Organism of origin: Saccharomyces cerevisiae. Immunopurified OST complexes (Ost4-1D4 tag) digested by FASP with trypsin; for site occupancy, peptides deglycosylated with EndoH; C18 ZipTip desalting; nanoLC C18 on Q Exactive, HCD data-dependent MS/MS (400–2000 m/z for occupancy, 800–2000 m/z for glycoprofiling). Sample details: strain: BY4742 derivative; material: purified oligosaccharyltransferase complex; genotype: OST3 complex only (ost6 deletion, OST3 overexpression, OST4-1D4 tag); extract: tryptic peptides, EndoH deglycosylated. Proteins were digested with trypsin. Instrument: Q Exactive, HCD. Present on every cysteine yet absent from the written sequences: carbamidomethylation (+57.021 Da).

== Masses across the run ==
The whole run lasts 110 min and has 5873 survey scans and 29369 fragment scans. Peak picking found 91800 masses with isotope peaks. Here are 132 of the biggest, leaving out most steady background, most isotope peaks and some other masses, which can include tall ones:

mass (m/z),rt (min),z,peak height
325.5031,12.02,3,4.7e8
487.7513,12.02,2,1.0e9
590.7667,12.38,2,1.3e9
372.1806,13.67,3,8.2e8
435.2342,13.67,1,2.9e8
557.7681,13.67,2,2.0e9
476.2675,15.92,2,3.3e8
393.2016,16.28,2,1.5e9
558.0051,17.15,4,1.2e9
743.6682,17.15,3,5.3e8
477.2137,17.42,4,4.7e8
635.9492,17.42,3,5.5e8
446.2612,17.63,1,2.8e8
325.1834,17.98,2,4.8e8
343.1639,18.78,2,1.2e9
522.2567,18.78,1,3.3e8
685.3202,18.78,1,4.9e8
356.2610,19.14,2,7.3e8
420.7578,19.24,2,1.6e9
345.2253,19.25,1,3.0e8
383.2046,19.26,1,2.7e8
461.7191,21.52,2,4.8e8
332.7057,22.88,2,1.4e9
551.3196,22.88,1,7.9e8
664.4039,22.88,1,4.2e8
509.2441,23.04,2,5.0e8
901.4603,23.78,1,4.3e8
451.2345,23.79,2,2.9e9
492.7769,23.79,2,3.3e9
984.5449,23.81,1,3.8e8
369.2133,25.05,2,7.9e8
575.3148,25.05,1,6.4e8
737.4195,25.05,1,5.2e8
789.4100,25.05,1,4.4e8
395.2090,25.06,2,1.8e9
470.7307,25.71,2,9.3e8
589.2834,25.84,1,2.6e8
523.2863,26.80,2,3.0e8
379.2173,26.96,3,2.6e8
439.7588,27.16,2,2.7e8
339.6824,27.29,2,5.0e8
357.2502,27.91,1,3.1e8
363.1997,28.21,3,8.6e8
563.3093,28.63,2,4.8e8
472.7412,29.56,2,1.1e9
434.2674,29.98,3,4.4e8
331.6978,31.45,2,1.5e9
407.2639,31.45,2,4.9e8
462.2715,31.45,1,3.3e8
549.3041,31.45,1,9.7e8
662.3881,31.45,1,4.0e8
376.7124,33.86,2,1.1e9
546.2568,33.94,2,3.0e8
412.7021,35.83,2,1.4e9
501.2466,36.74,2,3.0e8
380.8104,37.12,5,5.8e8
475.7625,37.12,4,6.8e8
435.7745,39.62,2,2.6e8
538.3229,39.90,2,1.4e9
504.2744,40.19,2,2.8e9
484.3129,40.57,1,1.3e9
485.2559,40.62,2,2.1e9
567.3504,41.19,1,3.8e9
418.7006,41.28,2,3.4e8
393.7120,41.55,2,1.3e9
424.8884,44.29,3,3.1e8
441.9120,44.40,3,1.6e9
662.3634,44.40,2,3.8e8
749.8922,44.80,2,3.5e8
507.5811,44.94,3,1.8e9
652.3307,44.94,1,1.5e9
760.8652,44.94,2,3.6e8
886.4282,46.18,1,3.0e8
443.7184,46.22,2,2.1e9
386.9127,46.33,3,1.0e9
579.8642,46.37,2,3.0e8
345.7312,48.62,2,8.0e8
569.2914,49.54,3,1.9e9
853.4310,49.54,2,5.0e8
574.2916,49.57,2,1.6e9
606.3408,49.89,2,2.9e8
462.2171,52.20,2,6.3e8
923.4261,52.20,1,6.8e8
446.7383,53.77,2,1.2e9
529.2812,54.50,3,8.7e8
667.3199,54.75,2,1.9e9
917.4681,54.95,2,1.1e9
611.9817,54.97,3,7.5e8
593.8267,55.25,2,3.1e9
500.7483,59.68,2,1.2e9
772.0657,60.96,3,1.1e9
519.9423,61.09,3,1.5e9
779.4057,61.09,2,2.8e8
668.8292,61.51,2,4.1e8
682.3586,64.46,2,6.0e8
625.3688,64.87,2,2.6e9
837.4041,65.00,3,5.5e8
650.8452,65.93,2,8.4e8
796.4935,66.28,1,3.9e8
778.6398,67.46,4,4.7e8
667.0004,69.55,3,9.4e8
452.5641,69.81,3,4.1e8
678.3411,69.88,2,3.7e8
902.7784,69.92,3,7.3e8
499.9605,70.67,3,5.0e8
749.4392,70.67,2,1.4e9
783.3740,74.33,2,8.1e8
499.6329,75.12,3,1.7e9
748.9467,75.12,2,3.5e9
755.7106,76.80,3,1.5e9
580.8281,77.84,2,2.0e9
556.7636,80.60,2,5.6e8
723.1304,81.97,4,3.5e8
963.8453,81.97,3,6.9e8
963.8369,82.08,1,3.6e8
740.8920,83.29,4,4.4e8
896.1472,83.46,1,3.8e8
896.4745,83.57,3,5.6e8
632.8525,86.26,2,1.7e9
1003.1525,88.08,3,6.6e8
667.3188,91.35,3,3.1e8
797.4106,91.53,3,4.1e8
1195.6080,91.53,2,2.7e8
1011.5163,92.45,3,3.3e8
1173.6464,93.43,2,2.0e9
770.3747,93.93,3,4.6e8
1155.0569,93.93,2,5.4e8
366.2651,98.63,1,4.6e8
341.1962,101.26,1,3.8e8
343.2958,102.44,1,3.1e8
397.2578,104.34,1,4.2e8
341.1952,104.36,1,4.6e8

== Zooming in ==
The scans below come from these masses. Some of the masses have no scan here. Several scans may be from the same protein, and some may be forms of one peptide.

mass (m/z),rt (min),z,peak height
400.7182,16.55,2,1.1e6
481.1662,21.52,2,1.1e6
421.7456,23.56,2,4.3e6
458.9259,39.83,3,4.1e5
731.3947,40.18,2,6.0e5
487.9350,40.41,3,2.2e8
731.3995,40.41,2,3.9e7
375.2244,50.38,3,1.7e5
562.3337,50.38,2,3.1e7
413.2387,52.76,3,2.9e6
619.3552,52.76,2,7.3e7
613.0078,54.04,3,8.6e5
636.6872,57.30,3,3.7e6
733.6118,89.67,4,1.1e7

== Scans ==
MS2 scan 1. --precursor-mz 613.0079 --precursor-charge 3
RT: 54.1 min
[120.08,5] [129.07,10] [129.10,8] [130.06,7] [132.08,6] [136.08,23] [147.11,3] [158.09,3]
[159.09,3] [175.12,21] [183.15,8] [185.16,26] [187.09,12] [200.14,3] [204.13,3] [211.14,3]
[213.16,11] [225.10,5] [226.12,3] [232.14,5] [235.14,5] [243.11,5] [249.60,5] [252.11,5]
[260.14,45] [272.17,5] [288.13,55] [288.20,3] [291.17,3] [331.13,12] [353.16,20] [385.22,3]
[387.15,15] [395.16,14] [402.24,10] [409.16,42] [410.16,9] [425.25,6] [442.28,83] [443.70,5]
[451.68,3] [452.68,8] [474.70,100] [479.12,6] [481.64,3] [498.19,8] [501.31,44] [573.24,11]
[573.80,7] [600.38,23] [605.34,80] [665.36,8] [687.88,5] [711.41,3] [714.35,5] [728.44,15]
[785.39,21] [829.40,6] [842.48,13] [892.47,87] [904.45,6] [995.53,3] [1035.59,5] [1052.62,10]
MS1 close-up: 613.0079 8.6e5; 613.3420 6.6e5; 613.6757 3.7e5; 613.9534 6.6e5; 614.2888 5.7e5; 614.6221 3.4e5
Peptide call: IVYSHNAPLNQVVNLR
Estimated probability: 0.99
Runners-up: none found
Protein: Dolichyl-diphosphooligosaccharide--protein glycosyltransferase subunit 1 (OST1, P41543)
Fragment ions: 136.08 (imm(Y)) | 158.09 (y1-NH3) | 175.12 (y1) | 185.16 (a2) | 213.16 (b2) | 288.20 (y2) | 385.22 (y3-NH3) | 402.24 (y3) | 501.31 (y4) | 600.38 (y5) | 687.88 (y12^2) | 711.41 (y6-NH3) | 714.35 (b6) | 728.44 (y6) | 785.39 (b7) | 842.48 (y7) | 995.53 (b9) | 1035.59 (y9-NH3) | 1052.62 (y9)

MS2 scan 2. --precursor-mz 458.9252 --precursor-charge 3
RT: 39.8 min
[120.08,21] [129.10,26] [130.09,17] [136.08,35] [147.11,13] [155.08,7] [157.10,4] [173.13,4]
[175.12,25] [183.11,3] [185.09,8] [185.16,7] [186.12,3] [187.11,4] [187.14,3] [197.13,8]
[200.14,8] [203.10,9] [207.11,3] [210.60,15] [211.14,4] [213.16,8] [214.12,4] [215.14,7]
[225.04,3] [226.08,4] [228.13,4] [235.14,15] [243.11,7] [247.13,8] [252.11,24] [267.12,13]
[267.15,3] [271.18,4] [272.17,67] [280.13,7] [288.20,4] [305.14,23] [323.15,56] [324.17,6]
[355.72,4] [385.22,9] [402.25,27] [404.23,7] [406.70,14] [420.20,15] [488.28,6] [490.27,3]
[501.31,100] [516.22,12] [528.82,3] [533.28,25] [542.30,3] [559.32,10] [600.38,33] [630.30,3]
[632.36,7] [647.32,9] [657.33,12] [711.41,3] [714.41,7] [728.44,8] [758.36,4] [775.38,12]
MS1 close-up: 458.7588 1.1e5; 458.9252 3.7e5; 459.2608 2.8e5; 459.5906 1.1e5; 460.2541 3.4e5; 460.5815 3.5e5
Relative to scan 1, this peptide measures about 462.25 Da lighter. The peaks in common include that scan's y1, y2, y3, y4, y5 and y6. Moved by the same mass: scan 1's b6 to 252.11 (b2 here), b7 to 323.15 (b3 here), b9 to 533.28 (b5 here).
Peptide call: HNAPLNQVVNLR
Estimated probability: 0.99
Runners-up: none found
Protein: Dolichyl-diphosphooligosaccharide--protein glycosyltransferase subunit 1 (OST1, P41543)
Fragment ions: 175.12 (y1) | 186.12 (internal VN-CO) | 200.14 (internal LN-CO) | 210.60 (b4^2) | 211.14 (internal PL) | 214.12 (internal VN) | 228.13 (internal LN) | 243.11 (internal NQ) | 252.11 (b2) | 267.15 (b5^2) | 271.18 (y2-NH3) | 288.20 (y2) | 305.14 (b3-H2O) | 323.15 (b3) | 324.17 (b6^2) | 385.22 (y3-NH3) | 402.25 (y3) | 420.20 (b4) | 501.31 (y4) | 533.28 (b5) | 600.38 (y5) | 630.30 (b6-NH3) | 647.32 (b6) | 711.41 (y6-NH3) | 728.44 (y6) | 758.36 (b7-NH3) | 775.38 (b7)

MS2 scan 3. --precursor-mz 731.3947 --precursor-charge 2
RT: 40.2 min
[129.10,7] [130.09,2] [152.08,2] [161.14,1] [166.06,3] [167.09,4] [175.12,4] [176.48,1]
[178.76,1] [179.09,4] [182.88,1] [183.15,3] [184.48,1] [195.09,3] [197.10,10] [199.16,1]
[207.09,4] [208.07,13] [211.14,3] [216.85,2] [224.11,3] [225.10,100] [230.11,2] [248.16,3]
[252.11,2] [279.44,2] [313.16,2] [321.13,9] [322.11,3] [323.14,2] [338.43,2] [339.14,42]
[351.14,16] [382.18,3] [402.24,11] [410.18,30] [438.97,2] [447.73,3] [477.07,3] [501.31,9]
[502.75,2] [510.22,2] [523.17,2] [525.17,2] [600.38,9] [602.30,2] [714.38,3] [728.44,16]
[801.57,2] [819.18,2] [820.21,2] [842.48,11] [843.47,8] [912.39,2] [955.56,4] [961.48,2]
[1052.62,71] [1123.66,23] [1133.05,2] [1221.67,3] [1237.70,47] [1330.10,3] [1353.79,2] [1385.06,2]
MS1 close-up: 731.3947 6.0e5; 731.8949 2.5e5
Against scan 2, this peptide measures about 87.02 Da heavier. The peaks in common include scan 2's y1, y3, y4, y5 and y6. Shifted by that mass: that scan's b2 to 339.14 (b3 here), b3 to 410.18 (b4 here).
Peptide call: SHNAPLNQVVNLR
Estimated probability: 0.90
Runners-up: none found
Protein: Dolichyl-diphosphooligosaccharide--protein glycosyltransferase subunit 1 (OST1, P41543)
Fragment ions: 175.12 (y1) | 183.15 (internal PL-CO) | 197.10 (a2) | 207.09 (b2-H2O) | 211.14 (internal PL) | 224.11 (internal HN-CO) | 225.10 (b2) | 252.11 (internal HN) | 321.13 (b3-H2O) | 322.11 (b3-NH3) | 323.14 (internal HNA) | 339.14 (b3) | 382.18 (a4) | 402.24 (y3) | 410.18 (b4) | 501.31 (y4) | 600.38 (y5) | 602.30 (b6-H2O) | 728.44 (y6) | 842.48 (y7) | 955.56 (y8) | 961.48 (b9) | 1052.62 (y9) | 1123.66 (y10) | 1237.70 (y11)

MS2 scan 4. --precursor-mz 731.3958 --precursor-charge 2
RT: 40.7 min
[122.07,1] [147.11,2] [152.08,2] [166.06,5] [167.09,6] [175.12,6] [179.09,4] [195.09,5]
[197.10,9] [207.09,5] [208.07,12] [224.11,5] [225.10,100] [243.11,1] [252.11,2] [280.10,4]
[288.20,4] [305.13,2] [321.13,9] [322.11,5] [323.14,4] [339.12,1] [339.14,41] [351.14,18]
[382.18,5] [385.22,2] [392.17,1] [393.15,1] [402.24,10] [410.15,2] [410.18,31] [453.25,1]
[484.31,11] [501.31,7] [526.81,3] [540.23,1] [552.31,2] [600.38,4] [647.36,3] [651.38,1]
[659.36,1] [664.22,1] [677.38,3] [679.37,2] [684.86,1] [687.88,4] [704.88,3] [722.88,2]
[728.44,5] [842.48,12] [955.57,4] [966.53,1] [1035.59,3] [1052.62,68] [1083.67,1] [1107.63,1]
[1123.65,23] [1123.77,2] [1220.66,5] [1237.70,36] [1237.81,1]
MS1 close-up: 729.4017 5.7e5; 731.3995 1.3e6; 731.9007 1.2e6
The same precursor as scan 3. Shared peaks include that scan's y4, y5, y6, y7, y8, y9, y10 and y11.
Peptide call: SHNAPLNQVVNLR
Estimated probability: 0.90
Runners-up: none found
Protein: Dolichyl-diphosphooligosaccharide--protein glycosyltransferase subunit 1 (OST1, P41543)
Fragment ions: 175.12 (y1) | 197.10 (a2) | 207.09 (b2-H2O) | 224.11 (internal HN-CO) | 225.10 (b2) | 243.11 (internal NQ) | 252.11 (internal HN) | 288.20 (y2) | 321.13 (b3-H2O) | 322.11 (b3-NH3) | 323.14 (internal HNA) | 339.14 (b3) | 382.18 (a4) | 385.22 (y3-NH3) | 392.17 (b4-H2O) | 393.15 (b4-NH3) | 402.24 (y3) | 410.18 (b4) | 453.25 (internal PLNQ) | 501.31 (y4) | 526.81 (y9^2) | 552.31 (internal PLNQV) | 600.38 (y5) | 651.38 (internal PLNQVV) | 679.37 (y12-NH3^2) | 687.88 (y12^2) | 722.88 (precursor-NH3^2) | 728.44 (y6) | 842.48 (y7) | 955.57 (y8) | 1035.59 (y9-NH3) | 1052.62 (y9) | 1123.65 (y10) | 1220.66 (y11-NH3) | 1237.70 (y11)

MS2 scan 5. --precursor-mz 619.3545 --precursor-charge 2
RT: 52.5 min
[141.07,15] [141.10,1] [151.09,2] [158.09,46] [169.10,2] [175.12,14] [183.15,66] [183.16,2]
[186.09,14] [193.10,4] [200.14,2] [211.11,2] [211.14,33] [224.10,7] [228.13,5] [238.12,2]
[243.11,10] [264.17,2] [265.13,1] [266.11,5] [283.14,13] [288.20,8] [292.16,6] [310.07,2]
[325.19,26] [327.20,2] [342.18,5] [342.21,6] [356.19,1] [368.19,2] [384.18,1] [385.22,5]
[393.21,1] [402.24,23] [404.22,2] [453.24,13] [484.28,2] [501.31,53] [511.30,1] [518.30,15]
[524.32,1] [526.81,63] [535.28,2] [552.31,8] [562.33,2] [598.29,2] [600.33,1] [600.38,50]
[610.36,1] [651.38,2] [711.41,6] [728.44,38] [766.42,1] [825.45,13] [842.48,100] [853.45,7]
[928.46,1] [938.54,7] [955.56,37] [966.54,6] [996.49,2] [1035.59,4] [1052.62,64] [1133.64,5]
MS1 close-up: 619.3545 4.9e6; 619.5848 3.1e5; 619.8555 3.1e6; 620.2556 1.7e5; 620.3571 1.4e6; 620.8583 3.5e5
Compared with scan 2, the neutral mass is about 137.06 Da lighter. Shared peaks include scan 2's y1, y2, y3, y4, y5 and y6. Moved by the same mass: that scan's b3 to 186.09 (b2 here), b4 to 283.14 (b3 here).
Peptide call: NAPLNQVVNLR
Estimated probability: 0.99
Runners-up: none found
Protein: Dolichyl-diphosphooligosaccharide--protein glycosyltransferase subunit 1 (OST1, P41543)
Fragment ions: 141.10 (internal AP-CO) | 158.09 (a2) | 169.10 (internal AP) | 175.12 (y1) | 183.15 (internal PL-CO) | 186.09 (b2) | 200.14 (internal LN-CO) | 211.14 (internal PL) | 228.13 (internal LN) | 243.11 (internal NQ) | 265.13 (b3-H2O) | 266.11 (b3-NH3) | 283.14 (b3) | 288.20 (y2) | 325.19 (internal PLN) | 327.20 (internal QVV) | 342.18 (internal NQV) | 356.19 (internal LNQ) | 385.22 (y3-NH3) | 402.24 (y3) | 453.24 (internal PLNQ) | 484.28 (y4-NH3) | 501.31 (y4) | 518.30 (y9-NH3^2) | 526.81 (y9^2) | 552.31 (internal PLNQV) | 562.33 (y10^2) | 600.38 (y5) | 651.38 (internal PLNQVV) | 711.41 (y6-NH3) | 728.44 (y6) | 825.45 (y7-NH3) | 842.48 (y7) | 938.54 (y8-NH3) | 955.56 (y8) | 1035.59 (y9-NH3) | 1052.62 (y9)

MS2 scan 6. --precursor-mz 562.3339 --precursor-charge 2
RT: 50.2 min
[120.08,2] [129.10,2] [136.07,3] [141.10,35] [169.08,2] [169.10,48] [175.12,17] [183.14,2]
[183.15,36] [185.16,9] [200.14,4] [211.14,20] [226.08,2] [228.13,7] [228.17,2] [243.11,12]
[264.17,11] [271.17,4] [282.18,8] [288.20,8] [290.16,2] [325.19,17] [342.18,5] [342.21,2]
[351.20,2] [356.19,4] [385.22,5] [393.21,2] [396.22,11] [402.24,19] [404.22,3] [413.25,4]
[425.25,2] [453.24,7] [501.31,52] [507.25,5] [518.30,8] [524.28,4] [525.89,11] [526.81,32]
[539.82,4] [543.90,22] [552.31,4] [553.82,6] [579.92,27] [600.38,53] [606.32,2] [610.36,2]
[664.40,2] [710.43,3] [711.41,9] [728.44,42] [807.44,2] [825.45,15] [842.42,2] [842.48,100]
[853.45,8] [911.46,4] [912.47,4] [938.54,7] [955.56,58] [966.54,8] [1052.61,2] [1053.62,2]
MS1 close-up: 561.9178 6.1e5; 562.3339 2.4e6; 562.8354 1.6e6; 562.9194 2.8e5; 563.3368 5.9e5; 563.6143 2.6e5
Against scan 5, this peptide measures about 114.04 Da lighter. The peaks in common include that scan's y3, y4, y5, y6, y7, y8, y9 and y9^2. Moved by the same mass: that scan's b3 to 169.10 (b2 here).
Peptide call: APLNQVVNLR
Estimated probability: 0.99
Runners-up: none found
Protein: Dolichyl-diphosphooligosaccharide--protein glycosyltransferase subunit 1 (OST1, P41543)
Fragment ions: 141.10 (a2) | 169.10 (b2) | 175.12 (y1) | 183.15 (internal PL-CO) | 200.14 (internal LN-CO) | 211.14 (internal PL) | 228.13 (internal LN) | 243.11 (internal NQ) | 264.17 (b3-H2O) | 271.17 (y2-NH3) | 282.18 (b3) | 288.20 (y2) | 325.19 (internal PLN) | 342.18 (internal NQV) | 356.19 (internal LNQ) | 385.22 (y3-NH3) | 396.22 (b4) | 402.24 (y3) | 453.24 (internal PLNQ) | 501.31 (y4) | 507.25 (b5-NH3) | 518.30 (y9-NH3^2) | 524.28 (b5) | 526.81 (y9^2) | 552.31 (internal PLNQV) | 553.82 (precursor-NH3^2) | 600.38 (y5) | 606.32 (b6-NH3) | 711.41 (y6-NH3) | 728.44 (y6) | 825.45 (y7-NH3) | 842.48 (y7) | 938.54 (y8-NH3) | 955.56 (y8) | 1052.61 (y9) | 1053.62 (y9 isotope)

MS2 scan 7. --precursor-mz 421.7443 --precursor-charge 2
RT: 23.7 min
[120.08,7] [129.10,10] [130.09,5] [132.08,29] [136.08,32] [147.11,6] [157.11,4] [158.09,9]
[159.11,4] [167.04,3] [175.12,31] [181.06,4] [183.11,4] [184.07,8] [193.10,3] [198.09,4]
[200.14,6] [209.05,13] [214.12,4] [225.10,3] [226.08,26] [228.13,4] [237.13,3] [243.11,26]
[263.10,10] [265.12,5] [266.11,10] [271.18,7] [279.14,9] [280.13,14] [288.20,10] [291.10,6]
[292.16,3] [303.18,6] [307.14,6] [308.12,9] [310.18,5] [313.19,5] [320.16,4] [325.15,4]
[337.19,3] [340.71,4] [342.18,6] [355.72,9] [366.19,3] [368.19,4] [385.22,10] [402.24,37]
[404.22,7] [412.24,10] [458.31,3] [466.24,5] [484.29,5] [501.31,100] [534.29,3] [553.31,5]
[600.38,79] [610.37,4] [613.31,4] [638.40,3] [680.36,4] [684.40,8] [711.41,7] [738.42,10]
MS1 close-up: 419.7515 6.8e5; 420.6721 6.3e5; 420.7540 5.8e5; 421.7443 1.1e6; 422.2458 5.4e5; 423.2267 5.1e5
Against scan 6, the neutral mass is about 281.18 Da lighter. Recurring here: that scan's y1, y2, y3, y4 and y5. Moved by the same mass: scan 6's b5 to 243.11 (b2 here).
Peptide call: NQVVNLR
Estimated probability: 0.99
Runners-up: none found
Protein: Dolichyl-diphosphooligosaccharide--protein glycosyltransferase subunit 1 (OST1, P41543)
Fragment ions: 157.11 (y1-H2O) | 158.09 (y1-NH3) | 175.12 (y1) | 200.14 (internal QV-CO) | 214.12 (internal VN) | 225.10 (b2-H2O) | 226.08 (b2-NH3) | 228.13 (internal QV) | 243.11 (b2) | 271.18 (y2-NH3) | 288.20 (y2) | 313.19 (internal VVN) | 325.15 (b3-NH3) | 342.18 (b3) | 385.22 (y3-NH3) | 402.24 (y3) | 484.29 (y4-NH3) | 501.31 (y4) | 600.38 (y5) | 711.41 (y6-NH3)

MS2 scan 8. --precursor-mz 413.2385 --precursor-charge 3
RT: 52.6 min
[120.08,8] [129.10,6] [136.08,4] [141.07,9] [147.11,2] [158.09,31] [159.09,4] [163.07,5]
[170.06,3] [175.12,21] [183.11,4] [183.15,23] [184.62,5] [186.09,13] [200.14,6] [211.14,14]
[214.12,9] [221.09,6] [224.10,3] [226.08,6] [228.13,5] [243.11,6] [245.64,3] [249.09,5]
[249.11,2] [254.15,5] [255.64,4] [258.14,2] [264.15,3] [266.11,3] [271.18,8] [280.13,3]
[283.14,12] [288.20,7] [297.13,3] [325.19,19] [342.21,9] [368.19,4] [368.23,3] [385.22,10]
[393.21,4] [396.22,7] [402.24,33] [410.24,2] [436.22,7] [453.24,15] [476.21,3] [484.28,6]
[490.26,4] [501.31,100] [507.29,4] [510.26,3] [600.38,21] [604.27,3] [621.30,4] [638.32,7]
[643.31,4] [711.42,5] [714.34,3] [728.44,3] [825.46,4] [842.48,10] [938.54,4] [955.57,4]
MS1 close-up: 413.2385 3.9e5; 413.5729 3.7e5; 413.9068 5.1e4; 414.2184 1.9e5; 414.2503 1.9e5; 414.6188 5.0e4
Same neutral mass as scan 5, in a different charge state and at about the same time. The peaks in common include that scan's y1, y2, y3, y4, y5, y6, y7 and y8.
Peptide call: NAPLNQVVNLR
Estimated probability: 0.99
Runners-up: none found
Protein: Dolichyl-diphosphooligosaccharide--protein glycosyltransferase subunit 1 (OST1, P41543)
Fragment ions: 158.09 (a2) | 175.12 (y1) | 183.15 (internal PL-CO) | 186.09 (b2) | 200.14 (internal LN-CO) | 211.14 (internal PL) | 214.12 (internal VN) | 228.13 (internal LN) | 243.11 (internal NQ) | 266.11 (b3-NH3) | 271.18 (y2-NH3) | 283.14 (b3) | 288.20 (y2) | 325.19 (internal PLN) | 368.23 (a4) | 385.22 (y3-NH3) | 396.22 (b4) | 402.24 (y3) | 453.24 (internal PLNQ) | 484.28 (y4-NH3) | 501.31 (y4) | 510.26 (b5) | 600.38 (y5) | 621.30 (b6-NH3) | 638.32 (b6) | 711.42 (y6-NH3) | 728.44 (y6) | 825.46 (y7-NH3) | 842.48 (y7) | 938.54 (y8-NH3) | 955.57 (y8)

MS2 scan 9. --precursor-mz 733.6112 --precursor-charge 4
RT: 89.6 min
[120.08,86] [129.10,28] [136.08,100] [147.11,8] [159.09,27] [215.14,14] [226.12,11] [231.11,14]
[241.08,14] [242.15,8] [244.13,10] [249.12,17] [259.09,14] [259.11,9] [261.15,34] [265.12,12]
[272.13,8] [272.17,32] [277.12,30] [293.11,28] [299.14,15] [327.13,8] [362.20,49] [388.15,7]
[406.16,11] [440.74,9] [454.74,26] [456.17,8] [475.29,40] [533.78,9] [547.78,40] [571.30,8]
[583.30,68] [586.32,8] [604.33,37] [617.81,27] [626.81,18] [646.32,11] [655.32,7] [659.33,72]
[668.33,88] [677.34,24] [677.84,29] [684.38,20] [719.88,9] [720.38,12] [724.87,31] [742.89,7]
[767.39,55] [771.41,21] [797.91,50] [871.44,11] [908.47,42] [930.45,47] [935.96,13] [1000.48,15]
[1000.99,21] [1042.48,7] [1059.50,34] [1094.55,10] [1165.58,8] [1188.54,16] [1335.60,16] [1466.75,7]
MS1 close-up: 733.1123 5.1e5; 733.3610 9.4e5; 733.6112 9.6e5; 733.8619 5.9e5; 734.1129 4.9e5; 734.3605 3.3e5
Peptide call: RDIWLSHWASTIQFEEYYELTNK at M+2
Estimated probability: 0.99
Runners-up: none found
Protein: Dolichyl-diphosphooligosaccharide--protein glycosyltransferase subunit 1 (OST1, P41543)
Fragment ions: 120.08 (imm(F)) | 129.10 (y1-H2O) | 136.08 (imm(Y)) | 147.11 (y1) | 159.09 (imm(W)) | 215.14 (internal TI) | 241.08 (internal EE-H2O) | 242.15 (internal IQ) | 244.13 (y2-NH3) | 249.12 (internal FE-CO) | 259.09 (internal EE) | 259.11 (internal FE-H2O) | 261.15 (y2) | 265.12 (internal EY-CO) | 272.13 (b2) | 277.12 (internal FE) | 293.11 (internal EY) | 299.14 (internal YY-CO) | 327.13 (internal YY) | 362.20 (y3) | 388.15 (internal FEE-H2O) | 406.16 (internal FEE) | 454.74 (b7^2) | 456.17 (internal EYY) | 475.29 (y4) | 547.78 (b8^2) | 571.30 (b4) | 583.30 (b9^2) | 586.32 (y5-H2O) | 604.33 (y5) | 617.81 (b10-H2O^2) | 626.81 (b10^2) | 668.33 (b11-H2O^2) | 677.34 (b11^2) | 677.84 (b11^2 isotope) | 684.38 (b5) | 724.87 (b12-H2O^2) | 767.39 (y6) | 771.41 (b6) | 797.91 (b13^2) | 871.44 (b14^2) | 908.47 (b7) | 930.45 (y7) | 935.96 (b15^2) | 1000.48 (b16^2) | 1000.99 (b16^2 isotope) | 1059.50 (y8) | 1094.55 (b8) | 1165.58 (b9) | 1188.54 (y9) | 1335.60 (y10) | 1466.75 (b12)

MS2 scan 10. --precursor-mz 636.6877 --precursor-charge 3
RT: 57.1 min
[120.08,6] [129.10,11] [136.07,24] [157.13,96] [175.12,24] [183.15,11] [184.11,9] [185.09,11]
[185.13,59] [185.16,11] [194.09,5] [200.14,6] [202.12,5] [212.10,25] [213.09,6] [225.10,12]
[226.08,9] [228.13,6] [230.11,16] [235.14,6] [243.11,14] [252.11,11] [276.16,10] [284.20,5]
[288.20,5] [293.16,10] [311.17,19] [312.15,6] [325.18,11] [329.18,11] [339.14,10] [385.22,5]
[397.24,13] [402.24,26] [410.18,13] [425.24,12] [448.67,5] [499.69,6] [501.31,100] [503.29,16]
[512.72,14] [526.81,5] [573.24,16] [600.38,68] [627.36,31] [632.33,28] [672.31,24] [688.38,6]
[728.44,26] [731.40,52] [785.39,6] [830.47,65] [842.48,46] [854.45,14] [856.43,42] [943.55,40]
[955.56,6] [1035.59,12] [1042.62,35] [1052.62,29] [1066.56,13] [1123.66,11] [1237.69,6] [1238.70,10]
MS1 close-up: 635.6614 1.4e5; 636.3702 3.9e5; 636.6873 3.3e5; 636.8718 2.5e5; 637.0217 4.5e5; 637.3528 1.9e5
Against scan 1, the neutral mass is about 71.04 Da heavier. Shared peaks include scan 1's y1, y2, y3, y4, y5, y6, y7 and y9. Shifted by that mass: scan 1's b2 to 284.20 (b3 here), b6 to 785.39 (b7 here), b7 to 856.43 (b8 here), b9 to 1066.56 (b10 here).
Peptide call: AIVYSHNAPLNQVVNLR
Estimated probability: 0.99
Runners-up: none found
Protein: Dolichyl-diphosphooligosaccharide--protein glycosyltransferase subunit 1 (OST1, P41543)
Fragment ions: 136.07 (imm(Y)) | 157.13 (a2) | 175.12 (y1) | 185.13 (b2) | 200.14 (internal LN-CO) | 225.10 (internal SH) | 228.13 (internal LN) | 243.11 (internal NQ) | 252.11 (internal HN) | 284.20 (b3) | 288.20 (y2) | 325.18 (internal PLN) | 339.14 (internal SHN) | 385.22 (y3-NH3) | 402.24 (y3) | 410.18 (internal SHNA) | 501.31 (y4) | 526.81 (y9^2) | 600.38 (y5) | 728.44 (y6) | 731.40 (y13^2) | 785.39 (b7) | 842.48 (y7) | 856.43 (b8) | 955.56 (y8) | 1035.59 (y9-NH3) | 1052.62 (y9) | 1066.56 (b10) | 1123.66 (y10) | 1237.69 (y11)

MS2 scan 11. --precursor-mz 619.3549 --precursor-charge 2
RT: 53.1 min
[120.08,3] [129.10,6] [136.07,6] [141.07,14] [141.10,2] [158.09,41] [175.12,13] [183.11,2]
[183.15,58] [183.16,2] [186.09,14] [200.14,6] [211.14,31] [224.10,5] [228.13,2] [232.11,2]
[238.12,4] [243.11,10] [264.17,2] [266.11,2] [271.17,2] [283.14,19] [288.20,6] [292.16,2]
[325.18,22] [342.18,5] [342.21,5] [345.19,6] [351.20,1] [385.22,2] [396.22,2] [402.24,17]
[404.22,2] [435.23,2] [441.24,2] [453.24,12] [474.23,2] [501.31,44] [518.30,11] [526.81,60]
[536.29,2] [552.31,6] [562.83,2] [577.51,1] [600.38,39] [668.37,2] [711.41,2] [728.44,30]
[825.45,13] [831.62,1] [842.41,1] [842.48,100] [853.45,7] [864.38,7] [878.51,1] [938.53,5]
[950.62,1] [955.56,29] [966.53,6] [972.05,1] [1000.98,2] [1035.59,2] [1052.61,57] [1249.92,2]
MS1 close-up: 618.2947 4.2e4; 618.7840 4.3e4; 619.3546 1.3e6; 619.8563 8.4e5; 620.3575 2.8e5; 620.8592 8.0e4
Same precursor as scan 5. Recurring here: scan 5's y3, y4, y5, y6, y7, y8, y9 and y9^2.
Peptide call: NAPLNQVVNLR
Estimated probability: 0.99
Runners-up: none found
Protein: Dolichyl-diphosphooligosaccharide--protein glycosyltransferase subunit 1 (OST1, P41543)
Fragment ions: 158.09 (a2) | 175.12 (y1) | 183.15 (internal PL-CO) | 186.09 (b2) | 200.14 (internal LN-CO) | 211.14 (internal PL) | 228.13 (internal LN) | 243.11 (internal NQ) | 266.11 (b3-NH3) | 271.17 (y2-NH3) | 283.14 (b3) | 288.20 (y2) | 325.18 (internal PLN) | 342.18 (internal NQV) | 385.22 (y3-NH3) | 396.22 (b4) | 402.24 (y3) | 441.24 (internal NQVV) | 453.24 (internal PLNQ) | 501.31 (y4) | 518.30 (y9-NH3^2) | 526.81 (y9^2) | 552.31 (internal PLNQV) | 600.38 (y5) | 711.41 (y6-NH3) | 728.44 (y6) | 825.45 (y7-NH3) | 842.48 (y7) | 938.53 (y8-NH3) | 955.56 (y8) | 1035.59 (y9-NH3) | 1052.61 (y9)

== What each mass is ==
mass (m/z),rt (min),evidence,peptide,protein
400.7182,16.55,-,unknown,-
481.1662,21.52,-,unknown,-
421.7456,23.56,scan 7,NQVVNLR,OST1
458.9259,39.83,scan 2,HNAPLNQVVNLR,OST1
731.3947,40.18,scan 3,SHNAPLNQVVNLR,OST1
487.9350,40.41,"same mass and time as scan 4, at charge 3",SHNAPLNQVVNLR,OST1
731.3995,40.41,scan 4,SHNAPLNQVVNLR,OST1
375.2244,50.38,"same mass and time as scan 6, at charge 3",APLNQVVNLR,OST1
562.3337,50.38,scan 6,APLNQVVNLR,OST1
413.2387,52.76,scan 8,NAPLNQVVNLR,OST1
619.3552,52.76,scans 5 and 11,NAPLNQVVNLR,OST1
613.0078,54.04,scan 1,IVYSHNAPLNQVVNLR,OST1
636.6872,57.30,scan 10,AIVYSHNAPLNQVVNLR,OST1
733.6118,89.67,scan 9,RDIWLSHWASTIQFEEYYELTNK at M+2,OST1

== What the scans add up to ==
- Scans 1, 2, 3, 4, 5, 6, 7, 8, 9, 10 and 11: 8 peptides of Dolichyl-diphosphooligosaccharide--protein glycosyltransferase subunit 1 (OST1, P41543). These scans cover residues 221-260 of its 476 residues.